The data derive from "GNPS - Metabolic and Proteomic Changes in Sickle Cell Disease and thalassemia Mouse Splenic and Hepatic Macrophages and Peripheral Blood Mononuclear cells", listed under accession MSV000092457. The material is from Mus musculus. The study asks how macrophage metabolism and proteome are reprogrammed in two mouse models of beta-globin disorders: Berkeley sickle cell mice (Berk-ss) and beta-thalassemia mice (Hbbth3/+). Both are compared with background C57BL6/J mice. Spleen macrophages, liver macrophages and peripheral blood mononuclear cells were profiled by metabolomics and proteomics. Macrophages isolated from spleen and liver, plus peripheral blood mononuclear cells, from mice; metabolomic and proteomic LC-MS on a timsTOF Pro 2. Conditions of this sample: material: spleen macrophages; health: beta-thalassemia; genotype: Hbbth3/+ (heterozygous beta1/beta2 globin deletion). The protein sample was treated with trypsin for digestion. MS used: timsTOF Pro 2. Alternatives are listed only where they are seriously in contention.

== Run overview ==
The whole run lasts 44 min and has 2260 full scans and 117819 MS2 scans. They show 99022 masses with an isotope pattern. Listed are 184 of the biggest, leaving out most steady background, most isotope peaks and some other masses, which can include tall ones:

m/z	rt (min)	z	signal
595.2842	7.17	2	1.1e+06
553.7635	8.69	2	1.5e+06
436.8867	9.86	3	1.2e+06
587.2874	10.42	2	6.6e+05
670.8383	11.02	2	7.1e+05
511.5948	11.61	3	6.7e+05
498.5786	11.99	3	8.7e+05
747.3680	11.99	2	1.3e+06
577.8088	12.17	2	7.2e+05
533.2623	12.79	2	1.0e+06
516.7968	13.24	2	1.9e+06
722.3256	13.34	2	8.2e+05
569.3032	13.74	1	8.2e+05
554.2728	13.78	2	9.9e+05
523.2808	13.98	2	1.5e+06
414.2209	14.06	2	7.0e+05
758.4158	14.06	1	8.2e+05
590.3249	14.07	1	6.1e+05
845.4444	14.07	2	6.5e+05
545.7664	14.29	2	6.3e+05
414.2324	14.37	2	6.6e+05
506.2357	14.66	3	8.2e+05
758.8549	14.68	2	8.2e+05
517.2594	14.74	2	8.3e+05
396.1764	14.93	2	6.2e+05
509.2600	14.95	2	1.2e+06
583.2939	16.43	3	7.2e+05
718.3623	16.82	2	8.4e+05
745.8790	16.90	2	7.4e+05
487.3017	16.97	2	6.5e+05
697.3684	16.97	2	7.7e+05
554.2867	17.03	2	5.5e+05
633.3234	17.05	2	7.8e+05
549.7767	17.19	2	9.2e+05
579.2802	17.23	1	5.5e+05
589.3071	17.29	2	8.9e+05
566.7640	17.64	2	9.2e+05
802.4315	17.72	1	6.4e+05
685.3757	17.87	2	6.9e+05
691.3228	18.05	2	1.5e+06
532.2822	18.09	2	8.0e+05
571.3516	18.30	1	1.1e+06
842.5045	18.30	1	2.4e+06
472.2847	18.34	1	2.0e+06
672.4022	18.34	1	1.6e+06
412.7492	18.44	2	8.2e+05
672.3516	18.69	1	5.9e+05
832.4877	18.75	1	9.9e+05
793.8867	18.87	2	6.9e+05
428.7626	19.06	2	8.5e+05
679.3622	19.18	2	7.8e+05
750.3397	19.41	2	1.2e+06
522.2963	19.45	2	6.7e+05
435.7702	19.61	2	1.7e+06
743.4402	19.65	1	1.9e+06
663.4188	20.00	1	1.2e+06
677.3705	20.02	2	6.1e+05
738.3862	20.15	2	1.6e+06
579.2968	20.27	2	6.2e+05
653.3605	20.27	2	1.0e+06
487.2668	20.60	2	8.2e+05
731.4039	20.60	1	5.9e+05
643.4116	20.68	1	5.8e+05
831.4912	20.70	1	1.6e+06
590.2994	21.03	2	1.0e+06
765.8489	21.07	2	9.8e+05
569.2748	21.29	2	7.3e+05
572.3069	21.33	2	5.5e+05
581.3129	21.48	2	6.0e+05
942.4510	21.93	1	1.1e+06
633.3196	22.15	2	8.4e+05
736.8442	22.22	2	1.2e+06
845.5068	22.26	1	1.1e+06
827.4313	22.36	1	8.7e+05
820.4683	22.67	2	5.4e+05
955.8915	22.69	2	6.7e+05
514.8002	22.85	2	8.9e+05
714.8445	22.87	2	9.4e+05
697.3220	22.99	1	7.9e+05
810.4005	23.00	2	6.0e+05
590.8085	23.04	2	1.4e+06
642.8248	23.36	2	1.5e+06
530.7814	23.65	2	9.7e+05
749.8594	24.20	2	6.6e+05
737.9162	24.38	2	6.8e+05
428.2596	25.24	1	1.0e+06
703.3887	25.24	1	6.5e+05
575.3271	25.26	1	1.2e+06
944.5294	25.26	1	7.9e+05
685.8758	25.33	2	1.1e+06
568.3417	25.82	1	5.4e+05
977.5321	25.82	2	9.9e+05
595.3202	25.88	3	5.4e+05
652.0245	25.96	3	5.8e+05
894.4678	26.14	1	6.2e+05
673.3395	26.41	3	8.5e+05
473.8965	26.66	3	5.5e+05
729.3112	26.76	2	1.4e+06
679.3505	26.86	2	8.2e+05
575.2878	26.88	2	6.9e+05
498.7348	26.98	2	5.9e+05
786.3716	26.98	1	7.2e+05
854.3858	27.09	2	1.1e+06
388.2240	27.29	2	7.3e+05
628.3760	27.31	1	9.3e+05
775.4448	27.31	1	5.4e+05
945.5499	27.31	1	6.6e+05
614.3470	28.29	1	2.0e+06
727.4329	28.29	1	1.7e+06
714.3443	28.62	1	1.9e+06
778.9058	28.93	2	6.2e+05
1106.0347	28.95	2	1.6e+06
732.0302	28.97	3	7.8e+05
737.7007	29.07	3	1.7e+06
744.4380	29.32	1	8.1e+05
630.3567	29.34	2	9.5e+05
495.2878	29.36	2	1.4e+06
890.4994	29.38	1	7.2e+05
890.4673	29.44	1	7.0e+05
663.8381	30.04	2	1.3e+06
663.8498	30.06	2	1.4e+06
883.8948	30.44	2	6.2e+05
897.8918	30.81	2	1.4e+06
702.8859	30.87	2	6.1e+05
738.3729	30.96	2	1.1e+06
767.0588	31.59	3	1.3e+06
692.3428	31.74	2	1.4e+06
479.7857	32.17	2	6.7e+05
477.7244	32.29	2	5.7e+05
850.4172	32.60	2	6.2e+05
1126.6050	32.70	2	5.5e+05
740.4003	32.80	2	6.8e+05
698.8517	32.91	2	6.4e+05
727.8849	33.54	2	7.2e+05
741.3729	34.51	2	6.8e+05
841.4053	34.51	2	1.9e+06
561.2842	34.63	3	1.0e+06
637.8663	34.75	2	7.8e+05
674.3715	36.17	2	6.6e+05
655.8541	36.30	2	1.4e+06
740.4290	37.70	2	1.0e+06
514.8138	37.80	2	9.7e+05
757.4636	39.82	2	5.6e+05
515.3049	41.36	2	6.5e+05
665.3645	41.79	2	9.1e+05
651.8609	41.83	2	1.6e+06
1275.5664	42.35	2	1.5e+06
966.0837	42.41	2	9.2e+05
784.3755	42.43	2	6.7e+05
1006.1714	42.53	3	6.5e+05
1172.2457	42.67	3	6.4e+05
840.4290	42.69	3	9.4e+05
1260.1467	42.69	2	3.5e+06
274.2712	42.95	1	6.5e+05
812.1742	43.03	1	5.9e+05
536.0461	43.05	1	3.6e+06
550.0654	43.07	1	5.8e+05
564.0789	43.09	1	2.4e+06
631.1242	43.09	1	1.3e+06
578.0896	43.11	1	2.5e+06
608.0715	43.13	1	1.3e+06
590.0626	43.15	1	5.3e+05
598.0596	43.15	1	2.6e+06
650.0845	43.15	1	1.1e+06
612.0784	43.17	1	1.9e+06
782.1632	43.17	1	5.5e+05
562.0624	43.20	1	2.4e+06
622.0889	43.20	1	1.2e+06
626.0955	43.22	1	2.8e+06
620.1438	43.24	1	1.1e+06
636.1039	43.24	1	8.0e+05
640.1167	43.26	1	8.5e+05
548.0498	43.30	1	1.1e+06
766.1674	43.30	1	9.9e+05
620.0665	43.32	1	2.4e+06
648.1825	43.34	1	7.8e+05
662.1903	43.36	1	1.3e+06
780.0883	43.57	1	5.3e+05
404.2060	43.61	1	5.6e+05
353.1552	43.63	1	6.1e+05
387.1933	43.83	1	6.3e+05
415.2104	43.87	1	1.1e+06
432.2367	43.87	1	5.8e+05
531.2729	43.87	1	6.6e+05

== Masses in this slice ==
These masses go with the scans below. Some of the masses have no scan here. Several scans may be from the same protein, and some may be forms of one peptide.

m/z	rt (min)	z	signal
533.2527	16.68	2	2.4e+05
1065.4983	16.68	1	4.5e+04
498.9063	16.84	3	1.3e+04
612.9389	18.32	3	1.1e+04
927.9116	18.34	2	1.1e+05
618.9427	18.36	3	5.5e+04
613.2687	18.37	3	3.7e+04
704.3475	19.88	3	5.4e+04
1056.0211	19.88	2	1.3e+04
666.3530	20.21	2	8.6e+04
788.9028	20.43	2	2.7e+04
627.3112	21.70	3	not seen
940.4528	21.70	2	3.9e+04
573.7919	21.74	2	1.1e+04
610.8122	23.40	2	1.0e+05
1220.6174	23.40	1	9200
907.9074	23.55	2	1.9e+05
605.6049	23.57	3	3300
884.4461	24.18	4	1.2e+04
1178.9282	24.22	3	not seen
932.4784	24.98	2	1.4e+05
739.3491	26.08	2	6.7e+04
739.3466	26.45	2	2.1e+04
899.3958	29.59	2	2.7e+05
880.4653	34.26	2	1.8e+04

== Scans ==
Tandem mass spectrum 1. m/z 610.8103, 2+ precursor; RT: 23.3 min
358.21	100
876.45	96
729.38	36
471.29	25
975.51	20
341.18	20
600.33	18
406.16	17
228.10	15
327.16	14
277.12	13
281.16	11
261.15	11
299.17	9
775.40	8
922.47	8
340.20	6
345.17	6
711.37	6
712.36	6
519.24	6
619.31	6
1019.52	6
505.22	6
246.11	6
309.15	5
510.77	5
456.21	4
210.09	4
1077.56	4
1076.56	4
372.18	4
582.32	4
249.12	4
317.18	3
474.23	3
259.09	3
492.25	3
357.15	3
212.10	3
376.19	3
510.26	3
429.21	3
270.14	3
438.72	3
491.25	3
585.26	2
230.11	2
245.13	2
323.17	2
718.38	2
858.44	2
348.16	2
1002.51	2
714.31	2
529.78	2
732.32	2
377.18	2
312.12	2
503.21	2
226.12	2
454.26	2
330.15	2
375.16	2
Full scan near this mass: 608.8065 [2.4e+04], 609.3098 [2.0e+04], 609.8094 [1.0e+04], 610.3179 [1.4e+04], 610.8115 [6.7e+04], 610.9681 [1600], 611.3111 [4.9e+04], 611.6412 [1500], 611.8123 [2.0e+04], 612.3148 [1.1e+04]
Assignment: GSTVFEELPNK, almost certain, 99%
Ions assigned: 212.10 -> int. PN, 228.10 -> b3-H2O, 246.11 -> b3, 249.12 -> int. FE-CO, 259.09 -> int. EE, 261.15 -> y2, 277.12 -> int. FE, 317.18 -> a4, 327.16 -> b4-H2O, 340.20 -> y3-H2O, 341.18 -> y3-NH3, 345.17 -> b4, 358.21 -> y3, 372.18 -> int. EEL, 376.19 -> int. VFE, 406.16 -> int. FEE, 438.72 -> y7^2, 454.26 -> y4-NH3, 471.29 -> y4, 474.23 -> b5-H2O, 492.25 -> b5, 519.24 -> int. FEEL, 529.78 -> y9-H2O^2, 582.32 -> y5-H2O, 600.33 -> y5, 711.37 -> y6-H2O, 712.36 -> y6-NH3, 729.38 -> y6, 732.32 -> b7-H2O, 858.44 -> y7-H2O, 876.45 -> y7, 975.51 -> y8, 1076.56 -> y9, 1077.56 -> y9+i

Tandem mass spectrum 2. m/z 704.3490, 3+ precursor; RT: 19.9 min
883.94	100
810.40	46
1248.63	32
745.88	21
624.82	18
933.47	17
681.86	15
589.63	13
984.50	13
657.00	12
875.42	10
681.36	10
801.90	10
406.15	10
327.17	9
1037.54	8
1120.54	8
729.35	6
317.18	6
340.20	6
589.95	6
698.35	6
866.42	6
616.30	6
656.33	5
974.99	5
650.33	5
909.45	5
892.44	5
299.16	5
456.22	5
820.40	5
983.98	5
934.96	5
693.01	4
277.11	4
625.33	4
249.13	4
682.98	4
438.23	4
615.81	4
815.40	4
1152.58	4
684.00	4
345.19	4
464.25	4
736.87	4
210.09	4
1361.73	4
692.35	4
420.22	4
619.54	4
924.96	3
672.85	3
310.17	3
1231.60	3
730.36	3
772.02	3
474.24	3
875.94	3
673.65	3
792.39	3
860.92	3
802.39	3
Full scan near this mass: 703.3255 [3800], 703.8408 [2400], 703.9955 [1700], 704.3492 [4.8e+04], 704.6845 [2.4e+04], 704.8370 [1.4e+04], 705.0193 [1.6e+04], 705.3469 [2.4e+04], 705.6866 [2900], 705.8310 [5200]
Against scan 1, the neutral mass is about 890.42 Da heavier. Shifted by that mass, divided by the ion's charge: that scan's y3 to 1248.63 (y10 here), y4 to 1361.73 (y11 here), y7^2 to 883.94 (y14^2 here).
Assignment: GSTVFEELPNKAERDQYK, almost certain, 99%
Ions assigned: 310.17 -> y2, 327.17 -> b4-H2O, 340.20 -> int. PNK, 420.22 -> y3-H2O, 438.23 -> y3, 474.24 -> b5-H2O, 615.81 -> y10-H2O^2, 616.30 -> y10-NH3^2, 624.82 -> y10^2, 656.33 -> y16^3, 672.85 -> y11-NH3^2, 681.36 -> y11^2, 681.86 -> y11^2+i, 692.35 -> y5-NH3, 698.35 -> precursor-H2O^3, 736.87 -> y12-H2O^2, 745.88 -> y12^2, 801.90 -> y13-NH3^2, 810.40 -> y13^2, 820.40 -> y6-H2O, 875.42 -> y14-NH3^2, 883.94 -> y14^2, 892.44 -> b16-H2O^2, 909.45 -> y7, 924.96 -> y15-NH3^2, 933.47 -> y15^2, 974.99 -> y16-H2O^2, 983.98 -> y16^2, 1037.54 -> y8, 1231.60 -> y10-NH3, 1248.63 -> y10, 1361.73 -> y11

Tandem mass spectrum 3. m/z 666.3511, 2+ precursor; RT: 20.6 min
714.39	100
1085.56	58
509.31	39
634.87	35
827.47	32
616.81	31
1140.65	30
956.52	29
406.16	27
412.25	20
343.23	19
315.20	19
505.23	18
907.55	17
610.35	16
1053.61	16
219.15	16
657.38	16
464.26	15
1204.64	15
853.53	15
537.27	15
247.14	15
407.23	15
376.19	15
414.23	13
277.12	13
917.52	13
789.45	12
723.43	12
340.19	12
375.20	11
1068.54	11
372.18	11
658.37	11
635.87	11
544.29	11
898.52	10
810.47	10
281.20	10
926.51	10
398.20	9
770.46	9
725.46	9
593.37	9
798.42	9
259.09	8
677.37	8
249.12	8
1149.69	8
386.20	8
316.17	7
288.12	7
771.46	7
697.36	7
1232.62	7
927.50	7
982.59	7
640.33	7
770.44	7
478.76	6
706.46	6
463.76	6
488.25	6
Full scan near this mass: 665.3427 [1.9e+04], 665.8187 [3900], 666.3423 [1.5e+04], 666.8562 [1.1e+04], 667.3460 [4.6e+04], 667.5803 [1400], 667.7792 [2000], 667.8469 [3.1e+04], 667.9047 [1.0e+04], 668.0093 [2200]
Assignment: VFEELPNKAER, almost certain, 99%
Ions assigned: 219.15 -> a2, 247.14 -> b2, 340.19 -> int. PNK, 372.18 -> int. EEL, 375.20 -> y3, 376.19 -> b3, 406.16 -> int. FEE, 414.23 -> y7^2, 478.76 -> y8^2, 505.23 -> b4, 616.81 -> y10^2, 697.36 -> b6-H2O, 714.39 -> y6, 827.47 -> y7, 956.52 -> y8, 1068.54 -> y9-NH3, 1085.56 -> y9, 1232.62 -> y10

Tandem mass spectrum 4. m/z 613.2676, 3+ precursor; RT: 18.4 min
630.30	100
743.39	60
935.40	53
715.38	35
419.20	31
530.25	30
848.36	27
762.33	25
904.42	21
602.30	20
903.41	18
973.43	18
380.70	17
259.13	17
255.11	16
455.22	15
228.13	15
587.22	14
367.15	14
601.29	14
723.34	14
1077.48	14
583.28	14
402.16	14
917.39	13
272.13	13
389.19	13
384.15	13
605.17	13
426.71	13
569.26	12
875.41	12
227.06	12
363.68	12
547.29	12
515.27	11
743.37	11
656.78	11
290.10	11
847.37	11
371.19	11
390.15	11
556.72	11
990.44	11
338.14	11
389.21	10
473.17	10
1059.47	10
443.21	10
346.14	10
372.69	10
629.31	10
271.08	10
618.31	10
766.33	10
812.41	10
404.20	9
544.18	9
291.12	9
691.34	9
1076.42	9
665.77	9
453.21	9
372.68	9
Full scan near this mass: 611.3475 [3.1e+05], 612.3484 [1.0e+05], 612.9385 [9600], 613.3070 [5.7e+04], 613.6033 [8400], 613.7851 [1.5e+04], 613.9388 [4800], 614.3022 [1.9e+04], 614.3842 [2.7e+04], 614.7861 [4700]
Assignment: DRFPNLC(+57.02)SSC(+57.02)AGTGAN(-17.03)K, about even, 55%
Ions assigned: 228.13 -> int. NL, 255.11 -> b2-NH3, 272.13 -> b2, 363.68 -> b6-NH3^2, 419.20 -> b3, 443.21 -> b7-H2O^2, 455.22 -> y5-H2O, 515.27 -> int. RFPN, 530.25 -> y6, 583.28 -> y7-H2O, 601.29 -> y7, 602.30 -> a5, 630.30 -> b5, 715.38 -> a6, 743.39 -> b6, 762.33 -> b14^2, 848.36 -> y9, 903.41 -> b7, 917.39 -> y10-H2O, 935.40 -> y10, 973.43 -> b8-NH3, 990.44 -> b8, 1059.47 -> b9-H2O, 1077.48 -> b9

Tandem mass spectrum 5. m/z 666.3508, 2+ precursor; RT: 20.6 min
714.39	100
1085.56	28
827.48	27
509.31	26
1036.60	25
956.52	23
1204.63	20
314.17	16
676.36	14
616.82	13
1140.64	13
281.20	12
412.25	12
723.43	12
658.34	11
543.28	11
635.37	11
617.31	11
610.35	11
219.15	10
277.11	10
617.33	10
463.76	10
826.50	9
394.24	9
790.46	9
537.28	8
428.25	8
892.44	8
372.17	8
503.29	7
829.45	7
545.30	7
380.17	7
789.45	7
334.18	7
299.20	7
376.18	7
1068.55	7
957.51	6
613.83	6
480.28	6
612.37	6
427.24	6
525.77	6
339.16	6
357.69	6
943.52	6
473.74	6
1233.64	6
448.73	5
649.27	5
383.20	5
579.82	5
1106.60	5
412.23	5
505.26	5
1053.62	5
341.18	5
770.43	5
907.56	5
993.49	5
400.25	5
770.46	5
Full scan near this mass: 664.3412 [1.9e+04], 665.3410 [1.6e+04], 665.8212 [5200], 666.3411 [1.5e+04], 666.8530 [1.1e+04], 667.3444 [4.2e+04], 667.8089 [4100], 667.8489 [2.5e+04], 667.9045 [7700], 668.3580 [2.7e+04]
The same precursor as scan 3 and at about the same time. Recurring here: scan 3's b3, y6, y7, y8, y9 and y10^2.
Assignment: VFEELPNKAER, almost certain, 99%
Ions assigned: 219.15 -> a2, 357.69 -> y6^2, 376.18 -> b3, 503.29 -> y4, 543.28 -> y9^2, 616.82 -> y10^2, 617.33 -> y5, 714.39 -> y6, 827.48 -> y7, 956.52 -> y8, 957.51 -> b8, 1068.55 -> y9-NH3, 1085.56 -> y9

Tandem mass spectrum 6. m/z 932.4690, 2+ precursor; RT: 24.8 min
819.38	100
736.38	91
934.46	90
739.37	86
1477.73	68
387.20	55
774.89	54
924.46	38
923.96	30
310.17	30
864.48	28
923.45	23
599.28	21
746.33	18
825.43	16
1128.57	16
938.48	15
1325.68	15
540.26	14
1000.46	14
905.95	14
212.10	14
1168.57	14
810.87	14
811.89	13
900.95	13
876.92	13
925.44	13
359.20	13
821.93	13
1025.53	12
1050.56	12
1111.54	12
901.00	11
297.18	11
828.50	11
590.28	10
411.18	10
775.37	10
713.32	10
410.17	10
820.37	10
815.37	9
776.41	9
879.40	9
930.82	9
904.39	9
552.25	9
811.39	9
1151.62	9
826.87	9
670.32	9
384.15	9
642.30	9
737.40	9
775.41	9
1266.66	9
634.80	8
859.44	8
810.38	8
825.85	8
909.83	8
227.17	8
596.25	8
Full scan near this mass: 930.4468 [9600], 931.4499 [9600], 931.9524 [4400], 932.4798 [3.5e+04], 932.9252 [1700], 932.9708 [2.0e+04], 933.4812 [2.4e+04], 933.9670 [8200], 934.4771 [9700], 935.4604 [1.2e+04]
Assignment: LLC(+57.02)PDNTWKPVTEYK, almost certain, 99%
Ions assigned: 310.17 -> y2, 387.20 -> b3, 540.26 -> y4, 590.28 -> int. PVTEY, 599.28 -> b5, 713.32 -> b6, 736.38 -> y6, 739.37 -> y12^2, 810.38 -> y13-H2O^2, 810.87 -> y13-NH3^2, 819.38 -> y13^2, 864.48 -> y7, 923.45 -> precursor-H2O^2, 923.96 -> precursor-NH3^2, 924.46 -> precursor-NH3^2+i, 1000.46 -> b8, 1050.56 -> y8, 1111.54 -> b9-NH3, 1128.57 -> b9, 1151.62 -> y9, 1477.73 -> y12

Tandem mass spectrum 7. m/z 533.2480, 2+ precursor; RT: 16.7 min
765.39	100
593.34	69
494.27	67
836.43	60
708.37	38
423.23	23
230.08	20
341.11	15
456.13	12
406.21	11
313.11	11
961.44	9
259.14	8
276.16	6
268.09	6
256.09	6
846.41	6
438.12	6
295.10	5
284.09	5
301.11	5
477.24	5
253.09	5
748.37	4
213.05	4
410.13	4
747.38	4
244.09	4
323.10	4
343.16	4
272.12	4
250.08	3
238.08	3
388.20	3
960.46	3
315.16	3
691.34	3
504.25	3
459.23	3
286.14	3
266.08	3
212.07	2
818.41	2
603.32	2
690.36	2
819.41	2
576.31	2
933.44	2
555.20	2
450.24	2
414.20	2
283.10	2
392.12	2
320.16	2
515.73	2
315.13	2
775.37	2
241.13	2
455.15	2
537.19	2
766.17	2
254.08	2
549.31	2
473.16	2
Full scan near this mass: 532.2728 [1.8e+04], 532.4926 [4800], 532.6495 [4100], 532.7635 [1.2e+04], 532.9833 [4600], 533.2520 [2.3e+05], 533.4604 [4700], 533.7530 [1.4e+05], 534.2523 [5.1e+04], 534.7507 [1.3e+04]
Assignment: DNAGDVAFTR, almost certain, 99%
Ions assigned: 212.07 -> b2-H2O, 213.05 -> b2-NH3, 230.08 -> b2, 244.09 -> int. AGD, 259.14 -> y2-NH3, 272.12 -> int. GDV, 276.16 -> y2, 283.10 -> b3-H2O, 284.09 -> b3-NH3, 286.14 -> int. DVA, 301.11 -> b3, 320.16 -> int. AFT, 341.11 -> b4-NH3, 343.16 -> int. AGDV, 406.21 -> y3-NH3, 423.23 -> y3, 455.15 -> b5-H2O, 456.13 -> b5-NH3, 473.16 -> b5, 477.24 -> y4-NH3, 494.27 -> y4, 555.20 -> b6-NH3, 576.31 -> y5-NH3, 593.34 -> y5, 690.36 -> y6-H2O, 691.34 -> y6-NH3, 708.37 -> y6, 747.38 -> y7-H2O, 748.37 -> y7-NH3, 765.39 -> y7, 818.41 -> y8-H2O, 819.41 -> y8-NH3, 836.43 -> y8, 933.44 -> y9-NH3

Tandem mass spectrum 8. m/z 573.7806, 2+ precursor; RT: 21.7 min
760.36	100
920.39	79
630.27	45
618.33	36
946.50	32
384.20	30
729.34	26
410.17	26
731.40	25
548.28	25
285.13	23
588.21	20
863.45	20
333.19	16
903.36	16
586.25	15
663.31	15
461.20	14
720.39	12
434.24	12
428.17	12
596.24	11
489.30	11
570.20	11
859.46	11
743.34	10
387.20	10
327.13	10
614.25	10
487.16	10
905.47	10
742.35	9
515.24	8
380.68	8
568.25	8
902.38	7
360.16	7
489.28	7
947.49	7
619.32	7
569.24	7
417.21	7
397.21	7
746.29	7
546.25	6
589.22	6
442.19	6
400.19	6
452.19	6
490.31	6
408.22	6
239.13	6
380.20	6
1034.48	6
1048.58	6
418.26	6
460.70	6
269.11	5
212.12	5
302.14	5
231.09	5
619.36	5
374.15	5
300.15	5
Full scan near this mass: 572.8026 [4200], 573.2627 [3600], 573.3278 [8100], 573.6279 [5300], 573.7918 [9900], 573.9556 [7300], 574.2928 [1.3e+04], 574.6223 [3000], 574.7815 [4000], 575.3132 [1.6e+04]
Against scan 6, the neutral mass is about 717.38 Da lighter. Recurring here: that scan's b3. Shifted by that mass, divided by the ion's charge: scan 6's y8 to 333.19 (y2 here), y9 to 434.24 (y3 here), y12 to 760.36 (y6 here), y12^2 to 380.68 (y6^2 here), y13^2 to 460.70 (y7^2 here).
Assignment: LLC(+57.02)PDNTWK, almost certain, 99%
Ions assigned: 327.13 -> int. PDN, 333.19 -> y2, 380.68 -> y6^2, 387.20 -> b3, 417.21 -> y3-NH3, 428.17 -> int. PDNT, 434.24 -> y3, 452.19 -> y7-NH3^2, 460.70 -> y7^2, 548.28 -> y4, 614.25 -> int. PDNTW, 663.31 -> y5, 742.35 -> y6-H2O, 743.34 -> y6-NH3, 760.36 -> y6, 902.38 -> y7-H2O, 903.36 -> y7-NH3, 920.39 -> y7

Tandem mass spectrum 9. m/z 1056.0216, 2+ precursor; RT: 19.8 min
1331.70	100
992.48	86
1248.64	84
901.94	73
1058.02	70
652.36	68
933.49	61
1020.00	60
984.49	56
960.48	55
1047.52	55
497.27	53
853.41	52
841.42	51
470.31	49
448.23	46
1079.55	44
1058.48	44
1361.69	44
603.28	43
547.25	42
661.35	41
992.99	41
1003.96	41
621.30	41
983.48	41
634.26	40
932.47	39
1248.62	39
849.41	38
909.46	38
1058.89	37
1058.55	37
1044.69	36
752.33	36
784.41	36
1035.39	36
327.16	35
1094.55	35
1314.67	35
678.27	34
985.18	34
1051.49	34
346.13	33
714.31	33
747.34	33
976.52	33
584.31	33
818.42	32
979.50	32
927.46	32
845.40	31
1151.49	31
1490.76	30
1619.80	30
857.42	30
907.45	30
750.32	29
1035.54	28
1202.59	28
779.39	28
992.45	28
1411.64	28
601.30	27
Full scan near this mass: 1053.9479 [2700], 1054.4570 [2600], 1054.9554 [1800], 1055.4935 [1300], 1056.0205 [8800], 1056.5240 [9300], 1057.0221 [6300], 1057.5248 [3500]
Same neutral mass as scan 2, at another charge and at about the same time. Shared peaks include that scan's y7, y10 and y15^2.
Assignment: GSTVFEELPNKAERDQYK, highly likely, 90%
Ions assigned: 603.28 -> b6-H2O, 621.30 -> b6, 750.32 -> b7, 845.40 -> b8-H2O, 909.46 -> y7, 933.49 -> y15^2, 960.48 -> b9, 1047.52 -> precursor-NH3^2, 1202.59 -> b11, 1248.64 -> y10, 1361.69 -> y11, 1490.76 -> y12, 1619.80 -> y13

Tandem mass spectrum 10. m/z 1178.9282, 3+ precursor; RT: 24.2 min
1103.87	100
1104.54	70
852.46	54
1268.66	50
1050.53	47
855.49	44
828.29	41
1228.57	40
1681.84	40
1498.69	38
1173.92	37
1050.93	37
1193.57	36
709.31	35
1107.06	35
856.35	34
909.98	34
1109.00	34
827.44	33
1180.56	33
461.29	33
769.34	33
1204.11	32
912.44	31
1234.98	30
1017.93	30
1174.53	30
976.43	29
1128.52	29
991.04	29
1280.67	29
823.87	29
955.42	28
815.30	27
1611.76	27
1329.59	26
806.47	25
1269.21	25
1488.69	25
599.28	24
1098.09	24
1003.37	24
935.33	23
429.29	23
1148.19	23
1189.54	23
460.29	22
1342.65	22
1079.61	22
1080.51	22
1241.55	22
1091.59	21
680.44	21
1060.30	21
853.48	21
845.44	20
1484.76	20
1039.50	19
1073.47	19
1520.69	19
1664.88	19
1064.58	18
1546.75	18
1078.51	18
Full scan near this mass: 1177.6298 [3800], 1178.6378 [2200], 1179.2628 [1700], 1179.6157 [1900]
Assignment: LLC(+57.02)PDNTWKPVTEYKEC(+57.02)HLAQVPSHAVVSR, about even, 60%
Ions assigned: 460.29 -> y4, 599.28 -> b5, 845.44 -> y15^2, 852.46 -> y8, 1079.61 -> y10, 1204.11 -> y21^2, 1228.57 -> b20^2

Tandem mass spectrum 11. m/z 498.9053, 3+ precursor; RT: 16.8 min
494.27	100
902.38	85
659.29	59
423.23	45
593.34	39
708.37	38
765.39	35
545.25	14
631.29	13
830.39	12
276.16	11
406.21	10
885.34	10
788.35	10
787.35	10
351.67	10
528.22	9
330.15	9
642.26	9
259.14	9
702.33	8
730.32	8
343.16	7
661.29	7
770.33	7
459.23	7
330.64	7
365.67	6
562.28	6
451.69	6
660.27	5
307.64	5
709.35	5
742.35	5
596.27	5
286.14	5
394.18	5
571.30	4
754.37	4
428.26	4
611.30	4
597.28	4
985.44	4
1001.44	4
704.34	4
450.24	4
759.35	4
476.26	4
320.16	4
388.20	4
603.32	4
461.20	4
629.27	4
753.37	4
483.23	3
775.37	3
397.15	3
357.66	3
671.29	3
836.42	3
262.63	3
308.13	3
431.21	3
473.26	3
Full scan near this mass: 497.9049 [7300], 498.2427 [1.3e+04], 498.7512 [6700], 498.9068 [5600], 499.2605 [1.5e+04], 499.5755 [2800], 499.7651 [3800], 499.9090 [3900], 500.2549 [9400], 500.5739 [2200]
Relative to scan 7, the neutral mass is about 429.21 Da heavier. Recurring here: scan 7's y2, y3, y4, y5, y6, y7 and y8. Moved by the same mass: scan 7's b2 to 659.29 (b5 here), b3 to 730.32 (b6 here), b5 to 902.38 (b8 here).
Assignment: C(+57.02)LRDNAGDVAFTR, almost certain, 99%
Ions assigned: 259.14 -> y2-NH3, 276.16 -> y2, 286.14 -> int. DVA, 320.16 -> int. AFT, 330.15 -> b5^2, 343.16 -> int. AGDV, 365.67 -> b6^2, 394.18 -> b7^2, 406.21 -> y3-NH3, 423.23 -> y3, 451.69 -> b8^2, 476.26 -> y4-H2O, 494.27 -> y4, 528.22 -> b4-NH3, 545.25 -> b4, 593.34 -> y5, 611.30 -> y11^2, 631.29 -> a5, 642.26 -> b5-NH3, 659.29 -> b5, 702.33 -> a6, 708.37 -> y6, 730.32 -> b6, 759.35 -> a7, 765.39 -> y7, 770.33 -> b7-NH3, 787.35 -> b7, 788.35 -> b7+i, 836.42 -> y8, 885.34 -> b8-NH3, 902.38 -> b8, 1001.44 -> b9

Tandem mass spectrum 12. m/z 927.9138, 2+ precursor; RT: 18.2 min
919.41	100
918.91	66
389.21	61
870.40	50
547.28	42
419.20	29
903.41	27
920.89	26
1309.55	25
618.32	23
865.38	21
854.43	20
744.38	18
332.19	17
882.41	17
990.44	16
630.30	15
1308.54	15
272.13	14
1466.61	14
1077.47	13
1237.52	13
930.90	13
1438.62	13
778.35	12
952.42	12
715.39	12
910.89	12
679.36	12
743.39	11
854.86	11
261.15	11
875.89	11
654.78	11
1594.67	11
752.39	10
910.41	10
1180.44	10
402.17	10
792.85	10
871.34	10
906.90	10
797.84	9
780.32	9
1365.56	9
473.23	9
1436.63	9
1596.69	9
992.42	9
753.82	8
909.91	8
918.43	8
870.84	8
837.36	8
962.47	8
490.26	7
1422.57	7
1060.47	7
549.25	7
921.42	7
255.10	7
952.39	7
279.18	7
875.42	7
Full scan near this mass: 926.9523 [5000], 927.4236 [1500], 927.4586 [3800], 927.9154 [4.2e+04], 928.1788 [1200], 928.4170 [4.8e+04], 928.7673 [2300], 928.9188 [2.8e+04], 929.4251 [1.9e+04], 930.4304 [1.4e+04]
Assignment: DRFPNLC(+57.02)SSC(+57.02)AGTGANK, almost certain, 99%
Ions assigned: 255.10 -> b2-NH3, 261.15 -> y2, 272.13 -> b2, 332.19 -> y3, 389.21 -> y4, 402.17 -> b3-NH3, 419.20 -> b3, 473.23 -> y5-NH3, 490.26 -> y5, 547.28 -> y6, 618.32 -> y7, 630.30 -> b5, 654.78 -> b11^2, 715.39 -> a6, 743.39 -> b6, 778.35 -> y8, 797.84 -> b15^2, 854.86 -> b16^2, 865.38 -> y9, 870.40 -> y16^2, 875.42 -> a7, 903.41 -> b7, 918.91 -> precursor-H2O^2, 919.41 -> precursor-NH3^2, 952.42 -> y10, 990.44 -> b8, 1077.47 -> b9, 1237.52 -> b10, 1308.54 -> b11, 1365.56 -> b12, 1436.63 -> y14, 1438.62 -> a13, 1466.61 -> b13, 1594.67 -> b15

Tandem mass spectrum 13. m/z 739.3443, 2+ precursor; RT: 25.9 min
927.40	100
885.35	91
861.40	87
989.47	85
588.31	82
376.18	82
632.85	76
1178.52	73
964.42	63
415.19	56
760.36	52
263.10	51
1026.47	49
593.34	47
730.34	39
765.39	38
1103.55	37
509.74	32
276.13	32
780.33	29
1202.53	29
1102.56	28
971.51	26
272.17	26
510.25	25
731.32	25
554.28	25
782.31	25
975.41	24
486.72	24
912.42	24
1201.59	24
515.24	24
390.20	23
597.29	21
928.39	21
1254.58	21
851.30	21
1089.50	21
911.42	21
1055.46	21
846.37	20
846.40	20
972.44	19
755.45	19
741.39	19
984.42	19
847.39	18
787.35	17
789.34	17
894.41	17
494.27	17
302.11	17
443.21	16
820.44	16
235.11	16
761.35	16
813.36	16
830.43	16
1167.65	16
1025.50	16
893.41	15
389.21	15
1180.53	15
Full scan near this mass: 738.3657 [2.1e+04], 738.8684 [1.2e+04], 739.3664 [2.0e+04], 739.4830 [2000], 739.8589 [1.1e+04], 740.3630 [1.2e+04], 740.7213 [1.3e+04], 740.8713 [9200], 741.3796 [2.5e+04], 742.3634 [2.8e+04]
Assignment: C(+39.99)LRDNAGDVAFTR, less likely, 35%
Ions assigned: 494.27 -> y4, 593.34 -> y5, 730.34 -> precursor-H2O^2, 765.39 -> y7, 885.35 -> b8, 984.42 -> b9, 1055.46 -> b10, 1202.53 -> b11

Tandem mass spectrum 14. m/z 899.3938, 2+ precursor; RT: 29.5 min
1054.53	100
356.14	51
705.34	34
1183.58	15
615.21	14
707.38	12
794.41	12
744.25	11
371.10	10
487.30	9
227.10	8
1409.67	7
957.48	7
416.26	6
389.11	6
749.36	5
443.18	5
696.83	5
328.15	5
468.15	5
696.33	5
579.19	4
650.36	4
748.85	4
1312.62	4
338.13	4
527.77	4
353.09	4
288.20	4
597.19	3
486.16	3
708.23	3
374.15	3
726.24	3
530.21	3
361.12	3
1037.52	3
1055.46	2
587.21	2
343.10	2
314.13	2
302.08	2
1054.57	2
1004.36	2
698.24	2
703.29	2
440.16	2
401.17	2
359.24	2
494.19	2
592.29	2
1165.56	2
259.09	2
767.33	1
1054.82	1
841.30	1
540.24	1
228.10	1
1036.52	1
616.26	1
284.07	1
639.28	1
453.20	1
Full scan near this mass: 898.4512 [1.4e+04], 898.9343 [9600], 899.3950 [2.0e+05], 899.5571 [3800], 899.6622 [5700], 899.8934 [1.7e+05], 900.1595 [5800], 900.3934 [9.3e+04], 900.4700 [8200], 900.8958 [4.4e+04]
Assignment: C(+39.99)ASSPEEPYSGYAGALR, more likely than not, 70%
Ions assigned: 227.10 -> int. PE, 259.09 -> int. EE, 284.07 -> b3-H2O, 288.20 -> y2, 302.08 -> b3, 314.13 -> int. SPE, 338.13 -> int. PEE-H2O, 356.14 -> int. PEE, 359.24 -> y3, 361.12 -> a4, 371.10 -> b4-H2O, 389.11 -> b4, 401.17 -> int. SSPE, 416.26 -> y4, 443.18 -> int. SPEE, 453.20 -> int. PEEP, 468.15 -> b5-H2O, 486.16 -> b5, 487.30 -> y5, 527.77 -> y10^2, 587.21 -> a6, 592.29 -> y11^2, 597.19 -> b6-H2O, 615.21 -> b6, 616.26 -> int. PEEPY, 639.28 -> int. PYSGYA, 650.36 -> y6, 696.33 -> y13-H2O^2, 696.83 -> y13-H2O^2+i, 703.29 -> int. PEEPYS, 705.34 -> y13^2, 707.38 -> y7, 726.24 -> b7-H2O, 744.25 -> b7, 748.85 -> y14^2, 749.36 -> y14^2+i, 794.41 -> y8, 841.30 -> b8, 957.48 -> y9, 1004.36 -> b9, 1036.52 -> y10-H2O, 1054.53 -> y10, 1165.56 -> y11-H2O, 1183.58 -> y11, 1312.62 -> y12, 1409.67 -> y13

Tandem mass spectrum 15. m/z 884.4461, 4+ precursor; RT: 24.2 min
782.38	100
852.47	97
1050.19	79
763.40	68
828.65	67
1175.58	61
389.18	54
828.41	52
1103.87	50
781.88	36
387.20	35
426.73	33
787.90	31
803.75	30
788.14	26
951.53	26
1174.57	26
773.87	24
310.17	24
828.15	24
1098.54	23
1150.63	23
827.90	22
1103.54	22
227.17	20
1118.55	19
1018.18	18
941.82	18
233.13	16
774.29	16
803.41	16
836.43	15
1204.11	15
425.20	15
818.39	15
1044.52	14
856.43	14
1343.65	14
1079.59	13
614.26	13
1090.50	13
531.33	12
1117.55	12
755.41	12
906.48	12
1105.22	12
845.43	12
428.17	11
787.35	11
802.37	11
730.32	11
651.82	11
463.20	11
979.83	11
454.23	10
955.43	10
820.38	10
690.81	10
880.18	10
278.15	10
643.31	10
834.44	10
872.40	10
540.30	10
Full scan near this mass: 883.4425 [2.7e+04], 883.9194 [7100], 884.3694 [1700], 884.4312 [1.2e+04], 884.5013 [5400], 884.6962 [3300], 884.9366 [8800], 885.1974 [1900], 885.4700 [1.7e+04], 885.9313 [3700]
Assignment: LLC(+57.02)PDNTWKPVTEYKEC(+57.02)HLAQVPSHAVVSR, highly likely, 90%
Ions assigned: 227.17 -> b2, 387.20 -> b3, 426.73 -> y8^2, 428.17 -> int. PDNT, 531.33 -> y5, 540.30 -> y10^2, 614.26 -> int. PDNTW, 755.41 -> y7, 787.90 -> y27^4, 788.14 -> y27^4+i, 827.90 -> y28^4, 828.15 -> y28^4+i, 828.41 -> y28^4+2i, 828.65 -> y28^4+3i, 836.43 -> y15-H2O^2, 845.43 -> y15^2, 852.47 -> y8, 880.18 -> precursor-NH3^4, 951.53 -> y9, 1050.19 -> y27^3, 1079.59 -> y10, 1103.54 -> y28^3, 1103.87 -> y28^3+i, 1150.63 -> y11, 1204.11 -> y21^2
Probably co-isolated: MAPYQGPDAAPGALDYK [z=2] - 425.20 -> y3, 463.20 -> b4, 763.40 -> y7, 1117.55 -> y11, 1174.57 -> y12

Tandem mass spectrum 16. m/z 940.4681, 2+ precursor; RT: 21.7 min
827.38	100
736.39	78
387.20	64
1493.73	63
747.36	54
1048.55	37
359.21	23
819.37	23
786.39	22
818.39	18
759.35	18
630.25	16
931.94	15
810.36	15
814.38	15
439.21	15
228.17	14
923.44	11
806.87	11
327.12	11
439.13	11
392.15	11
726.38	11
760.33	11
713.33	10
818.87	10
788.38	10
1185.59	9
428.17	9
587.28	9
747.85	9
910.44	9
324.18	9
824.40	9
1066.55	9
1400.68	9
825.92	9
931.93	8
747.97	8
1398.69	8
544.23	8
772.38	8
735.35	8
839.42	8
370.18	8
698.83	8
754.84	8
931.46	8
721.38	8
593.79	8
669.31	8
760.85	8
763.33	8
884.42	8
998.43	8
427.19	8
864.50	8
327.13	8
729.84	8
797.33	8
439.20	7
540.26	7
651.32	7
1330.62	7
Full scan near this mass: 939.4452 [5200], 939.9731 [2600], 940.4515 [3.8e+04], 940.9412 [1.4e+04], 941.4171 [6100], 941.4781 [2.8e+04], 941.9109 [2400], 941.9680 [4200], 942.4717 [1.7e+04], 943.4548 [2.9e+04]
Compared with scan 6, this peptide measures about 16.00 Da heavier. Recurring here: that scan's b3, b6, y4 and y6. Moved by the same mass, divided by the ion's charge: that scan's y8 to 1066.55, y12 to 1493.73, y12^2 to 747.36, y13^2 to 827.38.
Assignment: LLC(+57.02)PDNTW(+15.99)KPVTEYK, more likely than not, 75%
Ions assigned: 359.21 -> a3, 387.20 -> b3, 428.17 -> int. PDNT, 439.21 -> y3, 540.26 -> y4, 698.83 -> y11^2, 713.33 -> b6, 736.39 -> y6, 747.36 -> y12^2, 797.33 -> b7-NH3, 814.38 -> b7, 818.39 -> y13-H2O^2, 818.87 -> y13-NH3^2, 827.38 -> y13^2, 931.46 -> precursor-H2O^2, 931.94 -> precursor-NH3^2, 998.43 -> b8-H2O, 1048.55 -> y8-H2O, 1066.55 -> y8, 1493.73 -> y12

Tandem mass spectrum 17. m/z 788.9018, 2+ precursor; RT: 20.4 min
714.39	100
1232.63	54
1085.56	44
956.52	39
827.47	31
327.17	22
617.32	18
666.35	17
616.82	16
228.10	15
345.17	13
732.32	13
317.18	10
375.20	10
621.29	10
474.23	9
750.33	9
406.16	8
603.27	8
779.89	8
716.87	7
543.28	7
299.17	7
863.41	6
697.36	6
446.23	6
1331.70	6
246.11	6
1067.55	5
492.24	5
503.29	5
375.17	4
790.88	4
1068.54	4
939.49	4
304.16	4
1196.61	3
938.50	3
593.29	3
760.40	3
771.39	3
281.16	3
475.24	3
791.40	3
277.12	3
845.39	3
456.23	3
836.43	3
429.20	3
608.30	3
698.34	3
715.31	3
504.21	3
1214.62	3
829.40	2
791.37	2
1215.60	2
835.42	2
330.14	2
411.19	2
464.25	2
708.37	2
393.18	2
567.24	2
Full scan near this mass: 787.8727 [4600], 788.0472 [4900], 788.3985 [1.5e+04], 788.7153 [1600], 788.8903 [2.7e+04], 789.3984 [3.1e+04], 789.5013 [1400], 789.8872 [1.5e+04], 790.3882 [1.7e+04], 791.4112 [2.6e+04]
Compared with scan 3, this peptide measures about 245.10 Da heavier. Shared peaks include that scan's y3, y6, y7, y8, y9, y10 and y10^2. Shifted by that mass: scan 3's b2 to 492.24 (b5 here), b3 to 621.29 (b6 here), b4 to 750.33 (b7 here).
Assignment: GSTVFEELPNKAER, almost certain, 99%
Ions assigned: 228.10 -> b3-H2O, 246.11 -> b3, 277.12 -> int. FE, 304.16 -> y2, 317.18 -> a4, 327.17 -> b4-H2O, 345.17 -> b4, 375.20 -> y3, 406.16 -> int. FEE, 474.23 -> b5-H2O, 492.24 -> b5, 503.29 -> y4, 543.28 -> y9^2, 593.29 -> b11-NH3^2, 603.27 -> b6-H2O, 608.30 -> y10-NH3^2, 616.82 -> y10^2, 617.32 -> y10^2+i, 621.29 -> b6, 666.35 -> y11^2, 697.36 -> y6-NH3, 708.37 -> y12-NH3^2, 714.39 -> y6, 716.87 -> y12^2, 732.32 -> b7-H2O, 750.33 -> b7, 760.40 -> y13^2, 779.89 -> precursor-H2O^2, 827.47 -> y7, 835.42 -> a8, 845.39 -> b8-H2O, 863.41 -> b8, 938.50 -> y8-H2O, 939.49 -> y8-NH3, 956.52 -> y8, 1067.55 -> y9-H2O, 1068.54 -> y9-NH3, 1085.56 -> y9, 1214.62 -> y10-H2O, 1215.60 -> y10-NH3, 1232.63 -> y10, 1331.70 -> y11

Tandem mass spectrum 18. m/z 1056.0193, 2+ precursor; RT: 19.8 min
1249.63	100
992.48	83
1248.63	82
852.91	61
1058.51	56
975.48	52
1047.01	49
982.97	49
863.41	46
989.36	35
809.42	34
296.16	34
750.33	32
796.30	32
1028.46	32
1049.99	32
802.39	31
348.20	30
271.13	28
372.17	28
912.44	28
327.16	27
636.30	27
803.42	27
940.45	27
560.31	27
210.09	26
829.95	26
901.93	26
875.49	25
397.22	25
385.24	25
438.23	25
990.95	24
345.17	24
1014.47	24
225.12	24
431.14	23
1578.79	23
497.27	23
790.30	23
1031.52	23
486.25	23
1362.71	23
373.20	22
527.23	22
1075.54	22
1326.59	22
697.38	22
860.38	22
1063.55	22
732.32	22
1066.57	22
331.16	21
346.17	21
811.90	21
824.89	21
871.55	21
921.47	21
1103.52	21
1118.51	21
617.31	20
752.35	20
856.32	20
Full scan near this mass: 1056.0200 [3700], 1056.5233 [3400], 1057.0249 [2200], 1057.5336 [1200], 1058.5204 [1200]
Relative to scan 17, the neutral mass is about 534.23 Da heavier. Recurring here: scan 17's b4, b7 and b8. Moved by the same mass: scan 17's y6 to 1248.63 (y10 here).
Assignment: GSTVFEELPNKAERDQYK, highly likely, 90%
Ions assigned: 327.16 -> b4-H2O, 345.17 -> b4, 438.23 -> y3, 732.32 -> b7-H2O, 750.33 -> b7, 863.41 -> b8, 975.48 -> y16-NH3^2, 982.97 -> b17^2, 1047.01 -> precursor-H2O^2, 1248.63 -> y10, 1249.63 -> y10+i

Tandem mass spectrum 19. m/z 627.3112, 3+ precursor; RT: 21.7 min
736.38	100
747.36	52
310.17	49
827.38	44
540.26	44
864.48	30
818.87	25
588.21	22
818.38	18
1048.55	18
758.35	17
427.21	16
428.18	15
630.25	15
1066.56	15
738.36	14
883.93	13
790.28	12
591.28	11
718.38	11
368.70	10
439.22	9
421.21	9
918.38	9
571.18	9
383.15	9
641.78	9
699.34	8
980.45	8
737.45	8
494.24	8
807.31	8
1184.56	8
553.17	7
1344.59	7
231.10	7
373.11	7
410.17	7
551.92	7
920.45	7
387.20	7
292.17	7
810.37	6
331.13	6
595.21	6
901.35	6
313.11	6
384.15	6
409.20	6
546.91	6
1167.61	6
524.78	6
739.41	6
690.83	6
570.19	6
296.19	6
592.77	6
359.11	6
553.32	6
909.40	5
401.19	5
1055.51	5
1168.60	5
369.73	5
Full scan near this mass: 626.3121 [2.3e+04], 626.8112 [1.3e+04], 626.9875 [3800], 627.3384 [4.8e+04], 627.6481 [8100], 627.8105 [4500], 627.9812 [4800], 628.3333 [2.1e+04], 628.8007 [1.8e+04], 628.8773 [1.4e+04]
Relative to scan 6, this peptide measures about 15.99 Da heavier. Shared peaks include that scan's b3, y2, y4, y6 and y7. Moved by the same mass, divided by the ion's charge: that scan's y8 to 1066.56, y9 to 1167.61, y12^2 to 747.36, y13^2 to 827.38.
Assignment: LLC(+57.02)PDNTW(+15.99)KPVTEYK, highly likely, 90%
Ions assigned: 231.10 -> int. TE, 310.17 -> y2, 331.13 -> int. DNT, 368.70 -> y6^2, 387.20 -> b3, 421.21 -> y3-H2O, 427.21 -> int. PVTE, 428.18 -> int. PDNT, 439.22 -> y3, 524.78 -> y8-H2O^2, 540.26 -> y4, 551.92 -> y13^3, 630.25 -> int. PDNTW(+15.99), 718.38 -> y6-H2O, 736.38 -> y6, 738.36 -> y12-H2O^2, 747.36 -> y12^2, 818.38 -> y13-H2O^2, 818.87 -> y13-NH3^2, 827.38 -> y13^2, 864.48 -> y7, 883.93 -> y14^2, 1048.55 -> y8-H2O, 1066.56 -> y8, 1167.61 -> y9

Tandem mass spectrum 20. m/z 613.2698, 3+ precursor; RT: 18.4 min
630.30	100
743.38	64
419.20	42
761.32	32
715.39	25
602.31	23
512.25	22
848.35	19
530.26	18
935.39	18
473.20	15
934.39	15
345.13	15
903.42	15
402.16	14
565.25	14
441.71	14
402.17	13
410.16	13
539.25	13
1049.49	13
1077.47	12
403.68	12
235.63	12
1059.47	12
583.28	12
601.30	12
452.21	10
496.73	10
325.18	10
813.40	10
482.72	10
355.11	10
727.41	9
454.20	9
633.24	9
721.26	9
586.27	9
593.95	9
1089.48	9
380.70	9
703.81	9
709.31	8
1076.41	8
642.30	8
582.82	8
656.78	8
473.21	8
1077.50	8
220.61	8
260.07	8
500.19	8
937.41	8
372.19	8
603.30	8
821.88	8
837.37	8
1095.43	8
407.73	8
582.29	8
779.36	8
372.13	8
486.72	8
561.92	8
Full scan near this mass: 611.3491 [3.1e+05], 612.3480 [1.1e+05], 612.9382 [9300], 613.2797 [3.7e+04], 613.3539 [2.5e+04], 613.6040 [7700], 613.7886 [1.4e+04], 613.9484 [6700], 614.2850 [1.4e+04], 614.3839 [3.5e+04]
Compared with scan 12, this peptide measures about 17.03 Da lighter. Shared peaks include scan 12's b3, b5, b6, b7 and b9. Shifted by that mass: that scan's y4 to 372.19, y6 to 530.26, y7 to 601.30, y8 to 761.32, y9 to 848.35.
Assignment: DRFPNLC(+57.02)SSC(+57.02)AGTGAN(-17.03)K, more likely than not, 70%
Ions assigned: 372.19 -> y4, 402.17 -> b3-NH3, 419.20 -> b3, 452.21 -> b7^2, 486.72 -> b8-H2O^2, 512.25 -> y6-H2O, 530.26 -> y6, 539.25 -> b9^2, 583.28 -> y7-H2O, 601.30 -> y7, 602.31 -> a5, 630.30 -> b5, 715.39 -> a6, 743.38 -> b6, 761.32 -> y8, 848.35 -> y9, 903.42 -> b7, 935.39 -> y10, 1049.49 -> a9, 1059.47 -> b9-H2O, 1077.47 -> b9, 1095.43 -> y11

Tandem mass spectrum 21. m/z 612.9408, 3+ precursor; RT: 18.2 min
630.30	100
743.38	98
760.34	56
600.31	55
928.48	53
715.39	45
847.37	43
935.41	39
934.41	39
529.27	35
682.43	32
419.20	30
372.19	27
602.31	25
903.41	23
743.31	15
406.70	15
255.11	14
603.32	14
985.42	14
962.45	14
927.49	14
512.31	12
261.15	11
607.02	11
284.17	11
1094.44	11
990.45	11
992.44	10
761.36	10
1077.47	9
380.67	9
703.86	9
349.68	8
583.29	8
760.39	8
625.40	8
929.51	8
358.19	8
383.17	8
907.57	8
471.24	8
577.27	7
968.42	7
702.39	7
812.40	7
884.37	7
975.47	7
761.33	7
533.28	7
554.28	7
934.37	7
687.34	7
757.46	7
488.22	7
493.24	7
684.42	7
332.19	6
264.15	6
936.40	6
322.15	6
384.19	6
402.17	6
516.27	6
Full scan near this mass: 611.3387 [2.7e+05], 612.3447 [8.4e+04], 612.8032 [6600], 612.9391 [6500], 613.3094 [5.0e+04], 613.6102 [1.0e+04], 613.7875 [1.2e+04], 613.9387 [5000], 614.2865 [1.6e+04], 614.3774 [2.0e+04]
Compared with scan 12, this peptide measures about 18.01 Da lighter. Recurring here: that scan's b3, b5, b6, b7, b8, b9, y2 and y3. Moved by the same mass: that scan's y6 to 529.27, y7 to 600.31, y8 to 760.34, y9 to 847.37, y10 to 934.41.
Assignment: DRFPNLC(+57.02)SSC(+57.02)AGT(-18.01)GANK, highly likely, 85%
Ions assigned: 255.11 -> b2-NH3, 261.15 -> y2, 332.19 -> y3, 372.19 -> b6^2, 380.67 -> y8^2, 402.17 -> b3-NH3, 419.20 -> b3, 529.27 -> y6, 583.29 -> y7-NH3, 600.31 -> y7, 630.30 -> b5, 715.39 -> a6, 743.31 -> y8-NH3, 743.38 -> b6, 760.34 -> y8, 847.37 -> y9, 903.41 -> b7, 934.41 -> y10, 935.41 -> y10+i, 962.45 -> a8, 990.45 -> b8, 1077.47 -> b9, 1094.44 -> y11

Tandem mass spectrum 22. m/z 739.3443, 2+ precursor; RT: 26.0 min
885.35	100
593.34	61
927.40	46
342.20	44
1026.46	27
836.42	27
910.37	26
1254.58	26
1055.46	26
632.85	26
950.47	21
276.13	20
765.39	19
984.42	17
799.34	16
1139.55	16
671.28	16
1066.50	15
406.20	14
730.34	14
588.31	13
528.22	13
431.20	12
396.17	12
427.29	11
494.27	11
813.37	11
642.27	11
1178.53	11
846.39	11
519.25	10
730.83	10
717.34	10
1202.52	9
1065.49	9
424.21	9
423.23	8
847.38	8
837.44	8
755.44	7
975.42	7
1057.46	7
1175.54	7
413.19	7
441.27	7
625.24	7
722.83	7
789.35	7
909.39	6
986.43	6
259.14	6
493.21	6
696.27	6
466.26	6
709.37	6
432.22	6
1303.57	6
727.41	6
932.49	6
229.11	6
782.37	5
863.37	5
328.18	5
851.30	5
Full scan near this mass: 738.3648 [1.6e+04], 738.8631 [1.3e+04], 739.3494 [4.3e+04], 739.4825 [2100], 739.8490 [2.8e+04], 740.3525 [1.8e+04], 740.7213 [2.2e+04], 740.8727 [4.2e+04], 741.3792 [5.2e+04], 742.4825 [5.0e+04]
Relative to scan 11, the neutral mass is about 17.02 Da lighter. Recurring here: scan 11's y3, y4, y5, y7 and y8. Moved by the same mass: that scan's b4 to 528.22, b5 to 642.27, b8 to 885.35, b9 to 984.42.
Assignment: C(+39.99)LRDNAGDVAFTR, more likely than not, 70%
Ions assigned: 259.14 -> y2-NH3, 396.17 -> b3-NH3, 406.20 -> y3-NH3, 413.19 -> b3, 423.23 -> y3, 494.27 -> y4, 528.22 -> b4, 593.34 -> y5, 625.24 -> b5-NH3, 642.27 -> b5, 696.27 -> b6-NH3, 730.34 -> precursor-H2O^2, 730.83 -> precursor-NH3^2, 765.39 -> y7, 836.42 -> y8, 885.35 -> b8, 950.47 -> y9, 984.42 -> b9, 1055.46 -> b10, 1065.49 -> y10, 1202.52 -> b11, 1303.57 -> b12

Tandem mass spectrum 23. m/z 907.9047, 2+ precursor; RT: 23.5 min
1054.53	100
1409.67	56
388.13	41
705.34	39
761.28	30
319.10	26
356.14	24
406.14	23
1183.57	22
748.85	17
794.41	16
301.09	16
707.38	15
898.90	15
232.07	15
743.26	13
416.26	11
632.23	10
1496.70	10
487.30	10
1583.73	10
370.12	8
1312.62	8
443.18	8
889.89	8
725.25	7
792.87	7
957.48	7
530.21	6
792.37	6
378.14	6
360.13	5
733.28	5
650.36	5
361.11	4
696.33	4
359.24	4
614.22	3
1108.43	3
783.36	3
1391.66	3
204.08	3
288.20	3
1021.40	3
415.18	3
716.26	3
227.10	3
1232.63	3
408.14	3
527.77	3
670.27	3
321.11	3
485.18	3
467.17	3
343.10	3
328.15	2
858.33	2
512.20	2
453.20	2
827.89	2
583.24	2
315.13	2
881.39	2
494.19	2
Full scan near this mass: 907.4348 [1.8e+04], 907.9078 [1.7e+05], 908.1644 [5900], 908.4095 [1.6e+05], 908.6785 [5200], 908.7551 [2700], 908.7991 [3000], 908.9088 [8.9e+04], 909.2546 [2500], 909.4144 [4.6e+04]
Assignment: C(+57.02)ASSPEEPYSGYAGALR, almost certain, 99%
Ions assigned: 204.08 -> a2, 227.10 -> int. PE, 232.07 -> b2, 288.20 -> y2, 301.09 -> b3-H2O, 319.10 -> b3, 356.14 -> int. PEE, 359.24 -> y3, 378.14 -> a4, 388.13 -> b4-H2O, 406.14 -> b4, 416.26 -> y4, 443.18 -> int. SPEE, 453.20 -> int. PEEP, 485.18 -> b5-H2O, 487.30 -> y5, 527.77 -> y10^2, 614.22 -> b6-H2O, 632.23 -> b6, 650.36 -> y6, 696.33 -> y13-H2O^2, 705.34 -> y13^2, 707.38 -> y7, 733.28 -> a7, 743.26 -> b7-H2O, 748.85 -> y14^2, 761.28 -> b7, 783.36 -> y15-H2O^2, 792.37 -> y15^2, 792.87 -> y15^2+i, 794.41 -> y8, 827.89 -> y16^2, 858.33 -> b8, 898.90 -> precursor-H2O^2, 957.48 -> y9, 1021.40 -> b9, 1054.53 -> y10, 1108.43 -> b10, 1183.57 -> y11, 1312.62 -> y12, 1391.66 -> y13-H2O, 1409.67 -> y13, 1496.70 -> y14, 1583.73 -> y15

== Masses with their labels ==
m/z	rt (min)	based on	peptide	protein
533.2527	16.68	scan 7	DNAGDVAFTR	Ltf
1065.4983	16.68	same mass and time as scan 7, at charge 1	DNAGDVAFTR	Ltf
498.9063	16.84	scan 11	C(+57.02)LRDNAGDVAFTR	Ltf
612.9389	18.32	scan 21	DRFPNLC(+57.02)SSC(+57.02)AGT(-18.01)GANK	Ltf
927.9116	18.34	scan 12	DRFPNLC(+57.02)SSC(+57.02)AGTGANK	Ltf
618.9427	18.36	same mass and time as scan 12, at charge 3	DRFPNLC(+57.02)SSC(+57.02)AGTGANK	Ltf
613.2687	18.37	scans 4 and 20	DRFPNLC(+57.02)SSC(+57.02)AGTGAN(-17.03)K (uncertain)	Ltf, if the peptide is right
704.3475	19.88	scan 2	GSTVFEELPNKAERDQYK	Ltf
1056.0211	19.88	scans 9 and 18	GSTVFEELPNKAERDQYK	Ltf
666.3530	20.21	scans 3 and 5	VFEELPNKAER	Ltf
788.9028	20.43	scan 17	GSTVFEELPNKAER	Ltf
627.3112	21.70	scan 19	LLC(+57.02)PDNTW(+15.99)KPVTEYK	Ltf
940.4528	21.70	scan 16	LLC(+57.02)PDNTW(+15.99)KPVTEYK (uncertain)	Ltf, if the peptide is right
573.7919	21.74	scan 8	LLC(+57.02)PDNTWK	Ltf
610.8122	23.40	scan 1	GSTVFEELPNK	Ltf
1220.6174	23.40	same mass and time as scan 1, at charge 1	GSTVFEELPNK	Ltf
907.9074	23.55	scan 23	C(+57.02)ASSPEEPYSGYAGALR	Ltf
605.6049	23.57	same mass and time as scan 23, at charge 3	C(+57.02)ASSPEEPYSGYAGALR	Ltf
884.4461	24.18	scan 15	LLC(+57.02)PDNTWKPVTEYKEC(+57.02)HLAQVPSHAVVSR	Ltf
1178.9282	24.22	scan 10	LLC(+57.02)PDNTWKPVTEYKEC(+57.02)HLAQVPSHAVVSR (uncertain)	Ltf, if the peptide is right
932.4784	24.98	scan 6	LLC(+57.02)PDNTWKPVTEYK	Ltf
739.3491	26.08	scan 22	C(+39.99)LRDNAGDVAFTR (uncertain)	Ltf, if the peptide is right
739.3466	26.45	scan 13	C(+39.99)LRDNAGDVAFTR (only a guess)	Ltf, if the peptide is right
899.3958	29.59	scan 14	C(+39.99)ASSPEEPYSGYAGALR (uncertain)	Ltf, if the peptide is right
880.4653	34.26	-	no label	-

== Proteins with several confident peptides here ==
- Scans 1, 2, 3, 5, 6, 7, 8, 9, 11, 12, 15, 17, 18, 19, 21 and 23: 11 peptides of Lactotransferrin (Ltf, P08071). These scans cover residues 182-276 of its 707 residues. Scans 4, 10, 13, 14, 16, 20 and 22 may belong here too.